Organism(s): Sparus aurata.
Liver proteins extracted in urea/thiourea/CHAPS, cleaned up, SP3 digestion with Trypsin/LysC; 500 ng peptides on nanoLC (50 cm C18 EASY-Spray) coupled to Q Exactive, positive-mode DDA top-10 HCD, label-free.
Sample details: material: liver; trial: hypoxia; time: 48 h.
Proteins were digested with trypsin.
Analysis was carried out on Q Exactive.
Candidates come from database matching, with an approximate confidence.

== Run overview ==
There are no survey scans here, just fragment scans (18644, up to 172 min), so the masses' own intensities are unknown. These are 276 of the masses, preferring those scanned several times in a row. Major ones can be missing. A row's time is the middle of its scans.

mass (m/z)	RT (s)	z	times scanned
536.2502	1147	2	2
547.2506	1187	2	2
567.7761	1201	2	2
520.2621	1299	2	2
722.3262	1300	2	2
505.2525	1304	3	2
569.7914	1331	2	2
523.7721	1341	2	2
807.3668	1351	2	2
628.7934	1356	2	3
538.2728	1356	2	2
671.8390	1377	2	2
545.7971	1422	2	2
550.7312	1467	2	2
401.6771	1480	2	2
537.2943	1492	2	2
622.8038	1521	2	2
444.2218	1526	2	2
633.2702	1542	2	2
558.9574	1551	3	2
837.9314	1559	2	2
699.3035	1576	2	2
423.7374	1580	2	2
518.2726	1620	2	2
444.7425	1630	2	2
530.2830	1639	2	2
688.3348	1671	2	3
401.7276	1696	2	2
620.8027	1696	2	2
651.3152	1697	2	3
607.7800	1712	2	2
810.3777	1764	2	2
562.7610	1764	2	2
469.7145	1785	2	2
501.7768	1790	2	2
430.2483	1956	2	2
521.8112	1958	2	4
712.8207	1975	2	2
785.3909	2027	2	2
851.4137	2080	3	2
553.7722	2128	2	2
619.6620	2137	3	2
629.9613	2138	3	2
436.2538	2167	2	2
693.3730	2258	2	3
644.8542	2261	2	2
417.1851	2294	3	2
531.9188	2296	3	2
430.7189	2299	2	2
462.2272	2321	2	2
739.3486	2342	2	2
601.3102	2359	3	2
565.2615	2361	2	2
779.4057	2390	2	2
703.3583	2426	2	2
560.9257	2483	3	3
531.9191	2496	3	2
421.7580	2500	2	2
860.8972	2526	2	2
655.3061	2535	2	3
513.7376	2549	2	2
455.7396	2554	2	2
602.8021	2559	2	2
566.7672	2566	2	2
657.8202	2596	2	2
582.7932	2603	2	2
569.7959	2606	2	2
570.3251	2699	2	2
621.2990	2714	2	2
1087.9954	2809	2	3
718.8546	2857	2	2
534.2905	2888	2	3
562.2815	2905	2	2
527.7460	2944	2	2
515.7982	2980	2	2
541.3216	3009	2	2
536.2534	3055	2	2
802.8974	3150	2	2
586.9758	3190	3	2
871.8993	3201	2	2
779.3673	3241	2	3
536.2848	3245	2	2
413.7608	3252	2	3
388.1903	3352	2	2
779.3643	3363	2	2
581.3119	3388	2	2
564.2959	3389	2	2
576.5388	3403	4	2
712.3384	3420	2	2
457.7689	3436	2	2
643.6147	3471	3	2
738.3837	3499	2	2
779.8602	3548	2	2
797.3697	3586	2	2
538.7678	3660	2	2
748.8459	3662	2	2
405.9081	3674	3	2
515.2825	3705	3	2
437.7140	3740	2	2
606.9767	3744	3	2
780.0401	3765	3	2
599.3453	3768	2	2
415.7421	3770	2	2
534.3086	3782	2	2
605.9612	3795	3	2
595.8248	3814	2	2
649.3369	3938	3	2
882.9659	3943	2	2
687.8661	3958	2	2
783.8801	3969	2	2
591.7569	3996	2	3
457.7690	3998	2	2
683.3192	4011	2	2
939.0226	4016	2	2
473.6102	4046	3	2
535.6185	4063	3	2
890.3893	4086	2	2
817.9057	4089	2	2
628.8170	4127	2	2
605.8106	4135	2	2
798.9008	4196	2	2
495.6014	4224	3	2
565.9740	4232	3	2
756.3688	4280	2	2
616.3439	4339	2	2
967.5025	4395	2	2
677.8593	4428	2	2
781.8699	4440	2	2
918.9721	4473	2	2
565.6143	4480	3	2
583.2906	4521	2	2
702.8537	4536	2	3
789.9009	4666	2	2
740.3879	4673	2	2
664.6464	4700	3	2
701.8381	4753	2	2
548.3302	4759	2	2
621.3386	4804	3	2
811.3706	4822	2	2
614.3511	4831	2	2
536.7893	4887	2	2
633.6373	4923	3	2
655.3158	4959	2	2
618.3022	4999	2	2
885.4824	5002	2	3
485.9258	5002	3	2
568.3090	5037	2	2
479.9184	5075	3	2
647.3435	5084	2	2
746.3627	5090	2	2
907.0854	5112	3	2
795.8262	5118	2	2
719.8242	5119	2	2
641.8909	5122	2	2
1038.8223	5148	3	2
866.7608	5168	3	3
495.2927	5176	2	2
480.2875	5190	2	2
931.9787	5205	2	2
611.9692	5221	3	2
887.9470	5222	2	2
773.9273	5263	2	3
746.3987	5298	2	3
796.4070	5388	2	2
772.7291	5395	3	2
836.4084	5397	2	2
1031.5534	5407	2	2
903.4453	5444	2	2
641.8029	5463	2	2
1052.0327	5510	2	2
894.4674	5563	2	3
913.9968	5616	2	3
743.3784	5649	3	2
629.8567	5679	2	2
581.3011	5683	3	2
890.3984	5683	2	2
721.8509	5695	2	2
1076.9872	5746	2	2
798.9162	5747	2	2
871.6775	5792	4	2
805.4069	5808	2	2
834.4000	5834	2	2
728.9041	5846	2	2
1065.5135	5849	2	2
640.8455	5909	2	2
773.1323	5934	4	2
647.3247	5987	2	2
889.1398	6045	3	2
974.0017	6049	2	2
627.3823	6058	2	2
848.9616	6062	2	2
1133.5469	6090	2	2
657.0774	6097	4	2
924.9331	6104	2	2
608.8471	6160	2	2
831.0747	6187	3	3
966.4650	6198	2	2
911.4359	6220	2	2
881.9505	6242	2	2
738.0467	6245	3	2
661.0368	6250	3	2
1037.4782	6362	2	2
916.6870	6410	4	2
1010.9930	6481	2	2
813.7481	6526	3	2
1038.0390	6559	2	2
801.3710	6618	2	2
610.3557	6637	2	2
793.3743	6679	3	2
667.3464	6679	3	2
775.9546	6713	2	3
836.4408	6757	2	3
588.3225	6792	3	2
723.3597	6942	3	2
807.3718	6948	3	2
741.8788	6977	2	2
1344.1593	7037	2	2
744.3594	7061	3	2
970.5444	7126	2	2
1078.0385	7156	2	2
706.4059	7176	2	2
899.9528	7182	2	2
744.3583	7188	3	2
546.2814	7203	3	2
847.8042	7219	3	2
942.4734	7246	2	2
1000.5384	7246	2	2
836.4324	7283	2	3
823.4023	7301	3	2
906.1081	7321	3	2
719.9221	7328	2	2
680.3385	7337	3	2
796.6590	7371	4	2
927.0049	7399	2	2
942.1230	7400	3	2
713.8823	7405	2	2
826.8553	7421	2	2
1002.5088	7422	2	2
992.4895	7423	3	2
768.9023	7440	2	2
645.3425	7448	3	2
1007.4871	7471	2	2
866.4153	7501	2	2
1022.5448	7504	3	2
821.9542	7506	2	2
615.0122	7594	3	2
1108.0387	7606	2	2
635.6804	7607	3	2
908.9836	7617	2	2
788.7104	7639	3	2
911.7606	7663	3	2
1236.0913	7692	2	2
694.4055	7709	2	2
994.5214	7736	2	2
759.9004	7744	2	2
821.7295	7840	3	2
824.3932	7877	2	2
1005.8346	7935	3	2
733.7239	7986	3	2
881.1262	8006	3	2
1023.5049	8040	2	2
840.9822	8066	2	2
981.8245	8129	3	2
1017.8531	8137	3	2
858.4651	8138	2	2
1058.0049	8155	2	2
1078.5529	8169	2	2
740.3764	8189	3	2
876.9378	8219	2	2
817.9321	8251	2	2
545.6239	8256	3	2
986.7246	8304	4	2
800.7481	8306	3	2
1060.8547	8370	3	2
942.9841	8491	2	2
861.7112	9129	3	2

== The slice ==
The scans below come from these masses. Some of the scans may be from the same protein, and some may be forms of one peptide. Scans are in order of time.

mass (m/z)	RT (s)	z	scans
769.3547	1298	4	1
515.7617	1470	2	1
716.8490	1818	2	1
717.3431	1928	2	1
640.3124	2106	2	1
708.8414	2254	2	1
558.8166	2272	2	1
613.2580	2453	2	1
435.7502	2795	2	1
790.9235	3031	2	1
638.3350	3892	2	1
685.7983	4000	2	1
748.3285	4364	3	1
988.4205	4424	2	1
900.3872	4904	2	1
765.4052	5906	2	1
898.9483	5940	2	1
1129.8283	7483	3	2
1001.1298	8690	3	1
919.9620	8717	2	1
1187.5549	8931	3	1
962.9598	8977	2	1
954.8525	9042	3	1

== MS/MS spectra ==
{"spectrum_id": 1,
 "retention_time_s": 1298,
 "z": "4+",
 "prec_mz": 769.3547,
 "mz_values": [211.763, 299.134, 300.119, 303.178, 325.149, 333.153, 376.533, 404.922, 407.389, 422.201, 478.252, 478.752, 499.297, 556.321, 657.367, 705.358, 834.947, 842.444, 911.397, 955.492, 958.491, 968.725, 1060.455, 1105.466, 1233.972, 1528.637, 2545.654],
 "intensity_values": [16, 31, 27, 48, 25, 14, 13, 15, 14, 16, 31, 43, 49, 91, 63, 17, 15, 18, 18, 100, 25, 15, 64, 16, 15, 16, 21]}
Peak labels:
m/z 303.178: y3 +GAR
m/z 499.297: y5 +PV
m/z 556.321: y6 +G
m/z 657.367: y7 +T
m/z 842.444: y9 +GQ
m/z 955.492: y10 +P(ox)
m/z 478.252: y10++
m/z 325.149: b4
m/z 422.201: b5 +P
m/z 1060.455: b23++
m/z 299.134: internal-P(ox)GQ
m/z 300.119: internal-GEP(ox)
Shortlist:
1. GP(ox)PGPP(ox)GPP(ox)GSQGHTGHAGEP(ox)GEP(ox)GQTGPVGAR | doubtful, 15%
2. GPP(ox)GPP(ox)GP(ox)P(ox)GSQGHTGHAGEPGEP(ox)GQTGPVGAR | doubtful, 15%
3. none of these | leaning, 70%

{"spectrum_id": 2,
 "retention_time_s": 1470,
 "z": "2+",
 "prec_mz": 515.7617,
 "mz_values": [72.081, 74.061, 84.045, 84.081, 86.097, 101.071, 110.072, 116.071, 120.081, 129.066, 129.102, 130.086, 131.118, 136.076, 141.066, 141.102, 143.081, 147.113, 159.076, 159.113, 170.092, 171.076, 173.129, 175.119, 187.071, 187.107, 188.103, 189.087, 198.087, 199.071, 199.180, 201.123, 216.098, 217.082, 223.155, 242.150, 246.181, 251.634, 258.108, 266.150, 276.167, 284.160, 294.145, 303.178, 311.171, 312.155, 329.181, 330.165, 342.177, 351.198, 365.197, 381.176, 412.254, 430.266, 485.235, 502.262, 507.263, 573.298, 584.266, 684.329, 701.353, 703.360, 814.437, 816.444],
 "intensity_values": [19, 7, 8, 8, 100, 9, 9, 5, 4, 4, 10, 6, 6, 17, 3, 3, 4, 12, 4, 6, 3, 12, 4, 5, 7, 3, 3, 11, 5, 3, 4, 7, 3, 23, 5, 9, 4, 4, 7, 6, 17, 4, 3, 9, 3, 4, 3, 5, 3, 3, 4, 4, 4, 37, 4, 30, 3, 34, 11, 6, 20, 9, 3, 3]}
Peak labels:
m/z 175.119: y1 +R
m/z 276.167: y2 +T
m/z 502.262: y4 +PE
m/z 251.634: y4++
m/z 573.298: y5 +A
m/z 701.353: y6 +Q
m/z 814.437: y7 +I
m/z 217.082: b2 +TD
m/z 330.165: b3 +I
m/z 485.235: y4-NH3
m/z 684.329: y6-NH3
m/z 342.177: y6-H2O++
m/z 199.071: b2-H2O
m/z 312.155: b3-H2O
m/z 74.061: a1
m/z 189.087: a2
m/z 242.150: internal-IQ
m/z 84.045: immonium E-H2O
m/z 86.097: immonium L/I
m/z 101.071: immonium Q
Shortlist:
1. TDIQAPETR | confident, 99%

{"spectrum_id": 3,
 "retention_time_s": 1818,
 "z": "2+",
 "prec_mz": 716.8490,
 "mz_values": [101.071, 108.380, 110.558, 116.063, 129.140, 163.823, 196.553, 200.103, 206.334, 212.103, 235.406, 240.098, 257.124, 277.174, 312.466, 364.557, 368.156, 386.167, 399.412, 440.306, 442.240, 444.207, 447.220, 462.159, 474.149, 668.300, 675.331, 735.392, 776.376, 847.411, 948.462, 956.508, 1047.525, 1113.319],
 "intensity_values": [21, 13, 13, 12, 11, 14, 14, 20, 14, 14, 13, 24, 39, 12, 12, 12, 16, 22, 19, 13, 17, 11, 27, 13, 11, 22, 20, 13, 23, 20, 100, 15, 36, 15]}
Peak labels:
m/z 447.220: y4
m/z 675.331: y6 +DI
m/z 776.376: y7 +T
m/z 847.411: y8 +A
m/z 948.462: y9 +T
m/z 1047.525: y10 +V
m/z 386.167: b4
m/z 240.098: b3-H2O
m/z 368.156: b4-H2O
m/z 200.103: internal-AQ
m/z 257.124: internal-GAQ
m/z 444.207: internal-TDIN
m/z 101.071: immonium Q
Shortlist:
1. EGAQVTATDINGEK | fairly confident, 90%

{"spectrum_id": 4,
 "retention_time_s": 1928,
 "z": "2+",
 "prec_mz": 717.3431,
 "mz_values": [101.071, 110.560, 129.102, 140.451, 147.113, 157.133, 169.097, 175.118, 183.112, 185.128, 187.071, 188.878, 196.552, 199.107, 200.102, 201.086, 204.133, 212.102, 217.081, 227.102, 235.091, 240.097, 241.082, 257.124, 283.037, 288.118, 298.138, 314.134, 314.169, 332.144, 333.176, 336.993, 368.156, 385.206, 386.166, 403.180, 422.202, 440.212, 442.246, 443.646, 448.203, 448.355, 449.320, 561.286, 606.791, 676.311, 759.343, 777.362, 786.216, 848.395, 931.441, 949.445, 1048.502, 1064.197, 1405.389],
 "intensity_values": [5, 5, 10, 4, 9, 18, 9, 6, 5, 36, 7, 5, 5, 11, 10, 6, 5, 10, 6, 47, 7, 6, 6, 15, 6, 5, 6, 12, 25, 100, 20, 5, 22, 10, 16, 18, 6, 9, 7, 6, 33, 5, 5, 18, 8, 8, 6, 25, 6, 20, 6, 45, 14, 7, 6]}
Compared with scan 3, this peptide measures about 0.99 Da heavier. Recurring here: that scan's b4. Moved by the same mass: scan 3's y4 to 448.203, y6 to 676.311, y7 to 777.362, y8 to 848.395, y9 to 949.445.
Peak labels:
m/z 147.113: y1 +K
m/z 333.176: y3 +GE
m/z 448.203: y4 +N(deam)
m/z 561.286: y5 +I
m/z 676.311: y6 +D
m/z 777.362: y7 +T
m/z 848.395: y8 +A
m/z 949.445: y9 +T
m/z 187.071: b2 +EG
m/z 386.166: b4 +AQ
m/z 129.102: y1-H2O
m/z 759.343: y7-H2O
m/z 931.441: y9-H2O
m/z 240.097: b3-H2O
m/z 368.156: b4-H2O
m/z 257.124: internal-GAQ
m/z 288.118: internal-ATD
m/z 101.071: immonium Q
Shortlist:
1. EGAQVTATDIN(deam)GEK | confident, 99%

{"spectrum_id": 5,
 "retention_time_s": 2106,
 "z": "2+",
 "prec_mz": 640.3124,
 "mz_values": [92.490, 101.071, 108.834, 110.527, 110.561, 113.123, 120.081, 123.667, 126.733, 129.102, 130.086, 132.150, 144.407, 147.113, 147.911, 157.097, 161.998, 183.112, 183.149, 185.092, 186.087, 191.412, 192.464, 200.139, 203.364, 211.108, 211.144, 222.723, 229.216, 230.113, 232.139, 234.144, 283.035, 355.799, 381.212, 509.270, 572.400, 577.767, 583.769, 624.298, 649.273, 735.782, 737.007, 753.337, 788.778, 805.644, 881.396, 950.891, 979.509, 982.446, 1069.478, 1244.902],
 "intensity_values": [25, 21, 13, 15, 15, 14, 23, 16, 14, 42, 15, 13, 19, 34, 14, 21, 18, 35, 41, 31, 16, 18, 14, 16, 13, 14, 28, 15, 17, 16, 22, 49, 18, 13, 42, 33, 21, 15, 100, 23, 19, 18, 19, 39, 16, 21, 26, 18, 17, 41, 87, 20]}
Peak labels:
m/z 147.113: y1 +K
m/z 234.144: y2 +S
m/z 381.212: y3 +F
m/z 509.270: y4 +Q
m/z 624.298: y5 +D
m/z 753.337: y6 +E
m/z 881.396: y7 +Q
m/z 982.446: y8 +T
m/z 1069.478: y9 +S
m/z 583.769: y10++ +P
m/z 211.144: b2 +LP
m/z 129.102: y1-H2O
m/z 130.086: y1-NH3
m/z 183.149: a2
m/z 157.097: internal-PS-CO
m/z 185.092: internal-PS
m/z 230.113: internal-TQ
m/z 101.071: immonium Q
m/z 120.081: immonium F
Shortlist:
1. LPSTQEDQFSK | confident, 99%

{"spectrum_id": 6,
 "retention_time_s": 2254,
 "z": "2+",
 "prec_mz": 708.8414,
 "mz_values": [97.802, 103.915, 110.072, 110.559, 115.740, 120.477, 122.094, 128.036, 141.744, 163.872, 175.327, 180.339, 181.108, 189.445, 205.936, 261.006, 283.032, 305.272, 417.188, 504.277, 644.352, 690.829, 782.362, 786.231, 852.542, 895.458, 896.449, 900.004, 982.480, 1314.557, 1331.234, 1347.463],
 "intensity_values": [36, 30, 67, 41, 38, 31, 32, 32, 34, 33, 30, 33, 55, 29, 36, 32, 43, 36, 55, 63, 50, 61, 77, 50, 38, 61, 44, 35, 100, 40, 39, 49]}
Peak labels:
m/z 504.277: y4
m/z 782.362: y6 +YD
m/z 895.458: y7 +I
m/z 982.480: y8 +S
m/z 417.188: b4-H2O
m/z 110.072: immonium H
Shortlist:
1. EPAHSIYDTVER | fairly confident, 90%

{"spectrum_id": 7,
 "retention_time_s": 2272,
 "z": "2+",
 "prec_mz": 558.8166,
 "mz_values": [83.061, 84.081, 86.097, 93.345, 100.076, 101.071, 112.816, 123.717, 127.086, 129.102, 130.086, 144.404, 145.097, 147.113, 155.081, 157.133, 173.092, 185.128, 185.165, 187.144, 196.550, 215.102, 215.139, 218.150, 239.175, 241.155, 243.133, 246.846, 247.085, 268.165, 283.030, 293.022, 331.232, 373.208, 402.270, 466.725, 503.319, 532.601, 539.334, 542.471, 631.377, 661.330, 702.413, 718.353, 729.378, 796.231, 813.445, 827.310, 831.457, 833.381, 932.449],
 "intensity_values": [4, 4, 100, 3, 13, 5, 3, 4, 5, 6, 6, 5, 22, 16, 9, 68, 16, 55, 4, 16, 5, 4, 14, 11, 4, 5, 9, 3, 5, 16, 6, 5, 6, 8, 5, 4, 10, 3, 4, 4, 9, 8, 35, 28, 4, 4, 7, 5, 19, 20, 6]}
Peak labels:
m/z 147.113: y1 +K
m/z 218.150: y2 +A
m/z 331.232: y3 +L
m/z 402.270: y4 +A
m/z 503.319: y5 +T
m/z 631.377: y6 +Q
m/z 702.413: y7 +A
m/z 831.457: y8 +E
m/z 173.092: b2 +AT
m/z 129.102: y1-H2O
m/z 130.086: y1-NH3
m/z 813.445: y8-H2O
m/z 155.081: b2-H2O
m/z 268.165: b3-H2O
m/z 145.097: a2
m/z 187.144: internal-TL-CO
m/z 215.139: internal-TL
m/z 243.133: internal-LE
m/z 84.081: immonium K-NH3
m/z 86.097: immonium L/I
m/z 101.071: immonium Q
Shortlist:
1. ATLEAQTALAK | confident, 99%
Further peaks fit a co-eluting peptide: ALVDGPC(cam)TGVK [z=2] - b2 185.128, y6 661.330, y7 718.353, y8 833.381, y9 932.449

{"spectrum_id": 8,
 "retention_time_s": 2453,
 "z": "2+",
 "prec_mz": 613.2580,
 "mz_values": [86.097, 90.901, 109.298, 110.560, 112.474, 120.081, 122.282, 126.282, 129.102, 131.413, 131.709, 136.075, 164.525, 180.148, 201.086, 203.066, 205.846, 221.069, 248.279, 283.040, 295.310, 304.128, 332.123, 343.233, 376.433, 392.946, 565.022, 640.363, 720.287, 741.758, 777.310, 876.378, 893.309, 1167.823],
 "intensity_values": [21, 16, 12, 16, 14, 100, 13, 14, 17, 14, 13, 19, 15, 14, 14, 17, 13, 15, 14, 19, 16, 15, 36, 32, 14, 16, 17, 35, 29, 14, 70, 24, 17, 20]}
Peak labels:
m/z 720.287: y6
m/z 777.310: y7 +G
m/z 876.378: y8 +V
m/z 203.066: b2 +DS
m/z 332.123: b3-H2O
m/z 120.081: immonium F
Shortlist:
1. DSFVGPC(cam)GAC(cam)R | fairly confident, 90%

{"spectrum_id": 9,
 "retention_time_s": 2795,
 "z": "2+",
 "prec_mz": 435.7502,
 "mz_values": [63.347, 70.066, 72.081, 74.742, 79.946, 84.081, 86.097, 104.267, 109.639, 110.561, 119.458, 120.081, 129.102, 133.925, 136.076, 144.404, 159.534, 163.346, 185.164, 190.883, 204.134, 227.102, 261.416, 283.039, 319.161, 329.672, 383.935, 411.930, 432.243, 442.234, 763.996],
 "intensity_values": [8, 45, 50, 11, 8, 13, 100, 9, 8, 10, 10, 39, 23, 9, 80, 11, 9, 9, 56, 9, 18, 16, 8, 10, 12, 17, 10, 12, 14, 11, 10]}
Peak labels:
m/z 204.134: y2 +GK
m/z 319.161: y3 +D
m/z 432.243: y4 +L
m/z 129.102: y1-H2O
m/z 70.066: immonium P
m/z 72.081: immonium V
m/z 84.081: immonium K-NH3
m/z 86.097: immonium L/I
Shortlist:
1. PVLELDGK | tentative, 60%
2. none of these | tentative, 40%

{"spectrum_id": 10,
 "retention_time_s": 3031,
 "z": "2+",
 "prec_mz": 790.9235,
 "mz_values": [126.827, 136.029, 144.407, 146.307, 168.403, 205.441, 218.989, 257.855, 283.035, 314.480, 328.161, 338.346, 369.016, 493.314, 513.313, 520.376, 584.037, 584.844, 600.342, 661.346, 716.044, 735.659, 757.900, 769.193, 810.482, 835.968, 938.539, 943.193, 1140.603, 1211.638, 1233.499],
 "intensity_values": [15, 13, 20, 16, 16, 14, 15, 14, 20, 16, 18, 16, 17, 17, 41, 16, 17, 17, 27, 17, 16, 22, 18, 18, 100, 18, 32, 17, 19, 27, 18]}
Peak labels:
m/z 513.313: y4
m/z 600.342: y5 +S
m/z 810.482: y7 +PL
m/z 938.539: y8 +Q
m/z 1140.603: y10 +SD
m/z 1211.638: y11 +A
m/z 661.346: y12-H2O++
m/z 328.161: internal-QQA
Shortlist:
1. IQQASDQPLSPQLR | fairly confident, 90%

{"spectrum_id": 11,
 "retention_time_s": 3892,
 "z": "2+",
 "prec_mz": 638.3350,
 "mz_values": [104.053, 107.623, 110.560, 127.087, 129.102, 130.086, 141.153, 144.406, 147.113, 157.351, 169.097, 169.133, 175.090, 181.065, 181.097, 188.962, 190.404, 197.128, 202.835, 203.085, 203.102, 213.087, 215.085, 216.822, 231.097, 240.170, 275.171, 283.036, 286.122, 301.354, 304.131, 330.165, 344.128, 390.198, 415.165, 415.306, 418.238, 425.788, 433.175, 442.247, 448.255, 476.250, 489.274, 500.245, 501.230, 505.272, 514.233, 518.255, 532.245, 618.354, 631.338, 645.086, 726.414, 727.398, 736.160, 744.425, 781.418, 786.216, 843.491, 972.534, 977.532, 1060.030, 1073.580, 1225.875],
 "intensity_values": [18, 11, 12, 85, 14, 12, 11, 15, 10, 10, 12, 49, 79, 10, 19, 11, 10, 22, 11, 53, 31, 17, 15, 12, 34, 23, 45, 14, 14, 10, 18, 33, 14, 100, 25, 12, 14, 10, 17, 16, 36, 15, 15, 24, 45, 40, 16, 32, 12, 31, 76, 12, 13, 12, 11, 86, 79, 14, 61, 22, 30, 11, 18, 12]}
Peak labels:
m/z 147.113: y1 +K
m/z 275.171: y3 +GA
m/z 390.198: y4 +N(deam)
m/z 518.255: y5 +Q
m/z 631.338: y6 +L
m/z 744.425: y7 +L
m/z 843.491: y8 +V
m/z 972.534: y9 +E
m/z 1073.580: y10 +T
m/z 203.085: b2 +AM
m/z 304.131: b3 +T
m/z 433.175: b4 +E
m/z 532.245: b5 +V
m/z 129.102: y1-H2O
m/z 130.086: y1-NH3
m/z 501.230: y5-NH3
m/z 727.398: y7-NH3
m/z 286.122: b3-H2O
m/z 415.165: b4-H2O
m/z 514.233: b5-H2O
m/z 175.090: a2
m/z 203.102: internal-TE-CO
m/z 213.087: internal-TE-H2O
m/z 231.097: internal-TE
m/z 330.165: internal-TEV
m/z 104.053: immonium M
Shortlist:
1. AMTEVLLQN(deam)GAK | confident, 99%

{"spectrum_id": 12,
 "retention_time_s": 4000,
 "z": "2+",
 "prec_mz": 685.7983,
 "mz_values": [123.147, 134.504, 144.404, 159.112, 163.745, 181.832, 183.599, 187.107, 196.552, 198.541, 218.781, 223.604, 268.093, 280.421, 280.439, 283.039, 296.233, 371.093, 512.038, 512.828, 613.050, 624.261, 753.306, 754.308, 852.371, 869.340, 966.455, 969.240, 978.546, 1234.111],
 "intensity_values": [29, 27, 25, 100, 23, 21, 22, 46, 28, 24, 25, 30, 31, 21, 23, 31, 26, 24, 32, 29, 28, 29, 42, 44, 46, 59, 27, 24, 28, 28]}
Peak labels:
m/z 754.308: y6
m/z 869.340: y7 +D
m/z 187.107: b2 +SV
m/z 159.112: a2
Shortlist:
1. SVDTVDDGFMER | fairly confident, 90%

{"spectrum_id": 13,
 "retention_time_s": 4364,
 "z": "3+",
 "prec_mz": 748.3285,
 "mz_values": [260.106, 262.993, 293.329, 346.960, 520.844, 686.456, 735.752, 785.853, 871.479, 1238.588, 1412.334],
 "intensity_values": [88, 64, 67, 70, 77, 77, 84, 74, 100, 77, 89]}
Peak labels:
m/z 871.479: y8
m/z 260.106: b2 +VC(cam)
Shortlist:
1. VC(cam)EC(cam)YGATEGNMGFVNHIGK | tentative, 60%
2. none of these | tentative, 40%

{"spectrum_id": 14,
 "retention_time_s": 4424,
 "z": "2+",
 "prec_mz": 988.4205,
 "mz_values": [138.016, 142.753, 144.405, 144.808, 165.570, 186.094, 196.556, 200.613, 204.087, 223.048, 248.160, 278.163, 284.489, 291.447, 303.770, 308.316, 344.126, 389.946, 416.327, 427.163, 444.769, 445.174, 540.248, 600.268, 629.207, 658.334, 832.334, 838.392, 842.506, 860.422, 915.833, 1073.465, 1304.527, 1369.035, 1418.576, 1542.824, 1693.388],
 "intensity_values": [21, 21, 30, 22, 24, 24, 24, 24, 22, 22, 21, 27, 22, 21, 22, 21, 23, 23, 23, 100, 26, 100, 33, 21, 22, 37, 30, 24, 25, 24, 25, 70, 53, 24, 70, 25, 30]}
Peak labels:
m/z 248.160: y2 +TK
m/z 658.334: y5 +HC(cam)I
m/z 1073.465: y9
m/z 1304.527: y11 +C(cam)A
m/z 1418.576: y12 +N
m/z 344.126: b3 +C(pyrocam)SL
m/z 445.174: b4 +T
m/z 832.334: b7 +LNC(cam)
m/z 427.163: b4-H2O
m/z 540.248: b5-H2O
Shortlist:
1. C(pyrocam)SLTLNC(cam)AGNEDHC(cam)ITK | leaning, 70%
2. none of these | doubtful, 30%

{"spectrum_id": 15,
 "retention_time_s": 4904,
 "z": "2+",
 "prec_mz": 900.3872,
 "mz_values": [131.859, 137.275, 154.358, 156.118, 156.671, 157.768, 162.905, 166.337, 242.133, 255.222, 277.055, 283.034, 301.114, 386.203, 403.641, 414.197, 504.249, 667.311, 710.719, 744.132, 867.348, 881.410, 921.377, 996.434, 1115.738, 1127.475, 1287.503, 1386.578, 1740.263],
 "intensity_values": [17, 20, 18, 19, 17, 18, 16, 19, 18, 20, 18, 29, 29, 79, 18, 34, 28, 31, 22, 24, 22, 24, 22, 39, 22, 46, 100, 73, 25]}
Peak labels:
m/z 504.249: y5
m/z 667.311: y6 +Y
m/z 881.410: y8 +DV
m/z 996.434: y9 +D
m/z 1127.475: y10 +M
m/z 1287.503: y11 +C(cam)
m/z 1386.578: y12 +V
m/z 301.114: b4
m/z 414.197: b5 +I
m/z 386.203: a5
Shortlist:
1. AGDGIVC(cam)MDDVYGGTNR | confident, 99%

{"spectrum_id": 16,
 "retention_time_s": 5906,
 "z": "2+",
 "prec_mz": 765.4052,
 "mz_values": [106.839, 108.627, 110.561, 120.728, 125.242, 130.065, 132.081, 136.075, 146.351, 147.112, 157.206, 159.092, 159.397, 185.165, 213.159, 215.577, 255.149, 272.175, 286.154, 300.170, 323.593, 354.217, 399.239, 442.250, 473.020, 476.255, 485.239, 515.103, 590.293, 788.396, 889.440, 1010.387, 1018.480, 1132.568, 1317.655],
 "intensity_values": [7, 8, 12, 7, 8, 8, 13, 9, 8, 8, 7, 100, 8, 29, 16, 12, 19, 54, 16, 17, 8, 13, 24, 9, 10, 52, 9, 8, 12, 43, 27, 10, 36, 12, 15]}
Peak labels:
m/z 147.112: y1 +K
m/z 476.255: y4 +PTM
m/z 590.293: y5 +N
m/z 788.396: y7 +PT
m/z 889.440: y8 +T
m/z 1018.480: y9 +E
m/z 1317.655: y11 +WI
m/z 213.159: b2 +LV
m/z 399.239: b3 +W
m/z 185.165: a2
m/z 272.175: internal-WI-CO
m/z 286.154: internal-VW
m/z 300.170: internal-WI
m/z 159.092: immonium W
Shortlist:
1. LVWIETPTNPTMK | confident, 99%

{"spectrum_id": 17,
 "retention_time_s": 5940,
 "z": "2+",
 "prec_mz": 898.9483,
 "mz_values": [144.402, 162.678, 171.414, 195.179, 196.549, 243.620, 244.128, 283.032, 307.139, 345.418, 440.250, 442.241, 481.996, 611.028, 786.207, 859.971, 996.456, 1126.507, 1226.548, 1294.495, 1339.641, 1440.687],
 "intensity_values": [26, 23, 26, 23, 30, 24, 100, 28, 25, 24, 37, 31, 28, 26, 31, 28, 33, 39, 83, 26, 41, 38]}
Peak labels:
m/z 996.456: y9
m/z 1226.548: y11 +TE
m/z 1339.641: y12 +L
m/z 1440.687: y13 +T
m/z 244.128: b3 +SGV
m/z 440.250: b5-H2O
Shortlist:
1. SGVLTLTESNFDESVAK | fairly confident, 90%

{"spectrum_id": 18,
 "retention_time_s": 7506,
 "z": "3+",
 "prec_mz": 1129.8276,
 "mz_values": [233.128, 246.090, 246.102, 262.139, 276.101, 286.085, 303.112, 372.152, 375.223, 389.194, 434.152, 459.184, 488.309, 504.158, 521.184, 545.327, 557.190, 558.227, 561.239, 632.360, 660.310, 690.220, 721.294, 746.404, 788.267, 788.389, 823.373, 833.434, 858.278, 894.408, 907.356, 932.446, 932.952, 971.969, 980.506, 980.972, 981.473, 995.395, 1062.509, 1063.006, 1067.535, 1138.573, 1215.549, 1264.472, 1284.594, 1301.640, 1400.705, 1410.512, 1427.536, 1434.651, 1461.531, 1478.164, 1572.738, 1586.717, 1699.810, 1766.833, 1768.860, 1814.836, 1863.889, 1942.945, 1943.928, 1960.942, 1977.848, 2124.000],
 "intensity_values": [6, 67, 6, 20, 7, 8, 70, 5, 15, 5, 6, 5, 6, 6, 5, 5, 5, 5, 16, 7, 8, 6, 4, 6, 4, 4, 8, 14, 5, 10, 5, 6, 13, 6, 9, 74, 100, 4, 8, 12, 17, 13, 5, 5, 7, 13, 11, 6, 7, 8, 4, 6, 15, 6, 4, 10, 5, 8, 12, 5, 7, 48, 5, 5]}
Peak labels:
m/z 262.139: y2 +DK
m/z 375.223: y3 +L
m/z 488.309: y4 +L
m/z 545.327: y5 +G
m/z 632.360: y6 +S
m/z 746.404: y7 +N
m/z 833.434: y8 +S
m/z 980.506: y9 +F
m/z 1067.535: y10 +S
m/z 1138.573: y11 +A
m/z 1301.640: y12 +Y
m/z 1400.705: y13 +V
m/z 1766.833: y17
m/z 1863.889: y18 +P
m/z 932.446: y18++
m/z 1960.942: y19 +P
m/z 980.972: y19++
m/z 2124.000: y20 +Y
m/z 1062.509: y20++
m/z 246.090: b2 +NM
m/z 303.112: b3 +G
m/z 434.152: b4 +M
m/z 521.184: b5 +S
m/z 1264.472: b12
m/z 1427.536: b13 +Y
m/z 1943.928: y19-NH3
m/z 971.969: y19-H2O++
m/z 286.085: b3-NH3
m/z 504.158: b5-NH3
m/z 690.220: b7-NH3
m/z 1410.512: b13-NH3
m/z 276.101: internal-GMS
m/z 372.152: internal-GENA
m/z 389.194: internal-PPGH
m/z 561.239: internal-PPGHGD
m/z 932.952: y18++ 13C
m/z 981.473: y19++ 13C
m/z 1063.006: y20++ 13C
Shortlist:
1. NMGMSGENADAWYPPGHGDVYASFSNSGLLDK | confident, 99%

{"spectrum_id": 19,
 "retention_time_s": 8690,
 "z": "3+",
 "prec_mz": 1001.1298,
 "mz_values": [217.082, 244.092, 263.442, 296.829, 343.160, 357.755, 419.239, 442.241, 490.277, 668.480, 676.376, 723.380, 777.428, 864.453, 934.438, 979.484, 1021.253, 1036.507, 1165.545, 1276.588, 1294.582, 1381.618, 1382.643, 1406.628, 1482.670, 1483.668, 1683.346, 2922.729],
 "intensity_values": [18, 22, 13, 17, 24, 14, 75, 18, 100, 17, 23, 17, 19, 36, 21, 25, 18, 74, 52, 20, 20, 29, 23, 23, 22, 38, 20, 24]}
Peak labels:
m/z 419.239: y3 +PFR
m/z 490.277: y4 +A
m/z 676.376: y6 +SV
m/z 777.428: y7 +T
m/z 864.453: y8 +S
m/z 979.484: y9 +D
m/z 1036.507: y10 +G
m/z 1165.545: y11 +E
m/z 1294.582: y12 +E
m/z 1381.618: y13 +S
m/z 1482.670: y14 +T
m/z 1406.628: b13
m/z 1276.588: y12-H2O
m/z 217.082: internal-SE
m/z 244.092: internal-DQ
m/z 343.160: internal-DQV
m/z 1483.668: y14 13C
Shortlist:
1. ALYDGADQVVENMLTSEEGDSTSVAPFR | fairly confident, 90%

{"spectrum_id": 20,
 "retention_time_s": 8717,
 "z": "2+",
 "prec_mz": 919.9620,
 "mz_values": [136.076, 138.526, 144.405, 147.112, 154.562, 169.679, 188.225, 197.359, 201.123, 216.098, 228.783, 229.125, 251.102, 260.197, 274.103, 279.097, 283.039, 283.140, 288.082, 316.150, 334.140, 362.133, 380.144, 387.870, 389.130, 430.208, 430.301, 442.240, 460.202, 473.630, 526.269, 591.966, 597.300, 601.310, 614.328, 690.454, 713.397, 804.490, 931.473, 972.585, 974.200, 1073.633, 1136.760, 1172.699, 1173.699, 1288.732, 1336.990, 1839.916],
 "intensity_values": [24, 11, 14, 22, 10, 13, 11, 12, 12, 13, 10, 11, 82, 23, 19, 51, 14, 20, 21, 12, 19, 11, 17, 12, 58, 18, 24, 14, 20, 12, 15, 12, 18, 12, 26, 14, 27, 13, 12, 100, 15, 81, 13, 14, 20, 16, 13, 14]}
Peak labels:
m/z 147.112: y1 +K
m/z 260.197: y2 +L
m/z 430.301: y4 +AV
m/z 690.454: y6 +FL
m/z 804.490: y7 +N
m/z 972.585: y9 +PA
m/z 1073.633: y10 +T
m/z 1172.699: y11 +V
m/z 279.097: b2 +DY
m/z 380.144: b3 +T
m/z 362.133: b3-H2O
m/z 251.102: a2
m/z 201.123: internal-VT
m/z 274.103: internal-TGD
m/z 283.140: internal-PAN
m/z 288.082: internal-GDD
m/z 316.150: internal-DVT
m/z 389.130: internal-TGDD
m/z 430.208: internal-PANF
m/z 614.328: internal-PANFLA
m/z 136.076: immonium Y
m/z 1173.699: y11 13C
Shortlist:
1. DYTGDDVTPANFLAVLK | confident, 99%

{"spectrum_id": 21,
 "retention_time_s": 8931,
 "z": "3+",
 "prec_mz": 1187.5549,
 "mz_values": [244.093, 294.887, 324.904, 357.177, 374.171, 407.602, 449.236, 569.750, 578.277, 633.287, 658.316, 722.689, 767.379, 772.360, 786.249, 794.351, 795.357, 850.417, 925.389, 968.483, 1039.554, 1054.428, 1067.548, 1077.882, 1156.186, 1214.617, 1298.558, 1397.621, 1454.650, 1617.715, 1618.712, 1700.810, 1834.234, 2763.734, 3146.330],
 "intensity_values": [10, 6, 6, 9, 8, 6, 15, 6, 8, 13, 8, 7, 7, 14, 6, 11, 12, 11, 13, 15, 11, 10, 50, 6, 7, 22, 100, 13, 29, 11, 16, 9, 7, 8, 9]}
Peak labels:
m/z 449.236: y4
m/z 578.277: y5 +E
m/z 794.351: y7 +SE
m/z 925.389: y8 +M
m/z 1054.428: y9 +E
m/z 1298.558: y11 +PF
m/z 1397.621: y12 +V
m/z 1454.650: y13 +G
m/z 1617.715: y14 +Y
m/z 658.316: b6
m/z 772.360: b7 +N
m/z 968.483: b9 +PV
m/z 1067.548: b10 +V
m/z 1214.617: b11 +F
m/z 850.417: b15++
m/z 1039.554: a10
m/z 244.093: internal-EN
m/z 357.177: internal-LEN
m/z 374.171: internal-PFE
m/z 1618.712: y14 13C
Shortlist:
1. SAIRDDNPVVFLENELMYGVPFEMSEESQSK | confident, 99%

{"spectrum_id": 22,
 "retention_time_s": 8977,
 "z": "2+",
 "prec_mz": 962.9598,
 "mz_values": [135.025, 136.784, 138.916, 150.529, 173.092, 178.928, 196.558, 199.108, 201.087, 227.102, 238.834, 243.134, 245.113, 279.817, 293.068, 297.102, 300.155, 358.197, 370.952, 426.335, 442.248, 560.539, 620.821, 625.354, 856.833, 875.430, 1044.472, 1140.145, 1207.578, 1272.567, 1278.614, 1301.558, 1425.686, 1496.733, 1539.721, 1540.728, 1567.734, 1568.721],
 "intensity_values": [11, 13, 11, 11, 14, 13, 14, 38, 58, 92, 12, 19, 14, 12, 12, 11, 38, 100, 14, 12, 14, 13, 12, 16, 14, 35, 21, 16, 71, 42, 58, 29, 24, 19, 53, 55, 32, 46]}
Peak labels: none
Shortlist: no confident match

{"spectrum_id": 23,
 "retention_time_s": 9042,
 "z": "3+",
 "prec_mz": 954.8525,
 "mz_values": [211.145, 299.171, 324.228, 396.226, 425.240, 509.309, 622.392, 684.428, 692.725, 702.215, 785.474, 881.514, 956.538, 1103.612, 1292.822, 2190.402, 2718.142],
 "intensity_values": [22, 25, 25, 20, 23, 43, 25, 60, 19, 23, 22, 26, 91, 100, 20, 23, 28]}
Peak labels:
m/z 684.428: y6
m/z 785.474: y7 +T
m/z 956.538: y9 +GN
m/z 1103.612: y10 +F
m/z 299.171: b3 +AIN
m/z 396.226: b4 +P
m/z 509.309: b5 +L
m/z 622.392: b6 +I
m/z 881.514: b9 +TGT
m/z 211.145: internal-PL
m/z 324.228: internal-PLI
m/z 425.240: internal-PLDV
Shortlist:
1. AINPLITGTFGAFAGAASVFGNTPLDVIK | fairly confident, 90%

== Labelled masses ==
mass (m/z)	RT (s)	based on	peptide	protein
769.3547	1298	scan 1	GP(ox)PGPP(ox)GPP(ox)GSQGHTGHAGEP(ox)GEP(ox)GQTGPVGAR (only a guess)	COL1A2, if the peptide is right
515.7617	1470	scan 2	TDIQAPETR	stbd1
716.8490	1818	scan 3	EGAQVTATDINGEK	BDH2
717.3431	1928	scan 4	EGAQVTATDIN(deam)GEK	BDH2
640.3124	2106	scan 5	LPSTQEDQFSK	stbd1
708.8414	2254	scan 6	EPAHSIYDTVER	ASNS
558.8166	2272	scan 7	ATLEAQTALAK	C-type lectin domain family 4 member M-like (A0A671U6R0)
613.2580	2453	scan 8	DSFVGPC(cam)GAC(cam)R	Cytidine deaminase (A0A671UIU3)
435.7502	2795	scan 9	PVLELDGK (uncertain)	CAP1, if the peptide is right
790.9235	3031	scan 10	IQQASDQPLSPQLR	long-chain-fatty-acid--CoA ligase (A0A671Y3E7)
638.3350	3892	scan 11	AMTEVLLQN(deam)GAK	15-hydroxyprostaglandin dehydrogenase [NAD(+)] (A0A671YDM0)
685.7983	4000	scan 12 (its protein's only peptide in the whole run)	SVDTVDDGFMER	AMPD2 (rests on one peptide)
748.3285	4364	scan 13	VC(cam)EC(cam)YGATEGNMGFVNHIGK (uncertain)	long-chain-fatty-acid--CoA ligase (A0A671Y3E7), if the peptide is right
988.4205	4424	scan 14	C(pyrocam)SLTLNC(cam)AGNEDHC(cam)ITK (uncertain)	UPAR/Ly6 domain-containing protein (A0A671XIT9), if the peptide is right
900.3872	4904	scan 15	AGDGIVC(cam)MDDVYGGTNR	CTH
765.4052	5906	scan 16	LVWIETPTNPTMK	CTH
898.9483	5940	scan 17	SGVLTLTESNFDESVAK	TXNDC5
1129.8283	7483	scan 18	NMGMSGENADAWYPPGHGDVYASFSNSGLLDK	UGP2
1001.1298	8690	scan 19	ALYDGADQVVENMLTSEEGDSTSVAPFR	stbd1
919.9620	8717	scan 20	DYTGDDVTPANFLAVLK	LGMN
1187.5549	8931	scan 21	SAIRDDNPVVFLENELMYGVPFEMSEESQSK	PDHB
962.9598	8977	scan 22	unassigned	-
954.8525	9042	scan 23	AINPLITGTFGAFAGAASVFGNTPLDVIK	SLC25A1

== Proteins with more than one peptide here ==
- Scans 2, 5 and 19: 3 peptides of Starch-binding domain-containing protein 1 (stbd1, A0A671W389). These scans cover residues 124-132, 438-465 and 553-563 of its 1215 residues.
- Scans 15 and 16: 2 peptides of Cystathionine gamma-lyase (CTH, A0A671Z3I2). These scans cover residues 109-125 and 159-171 of its 461 residues.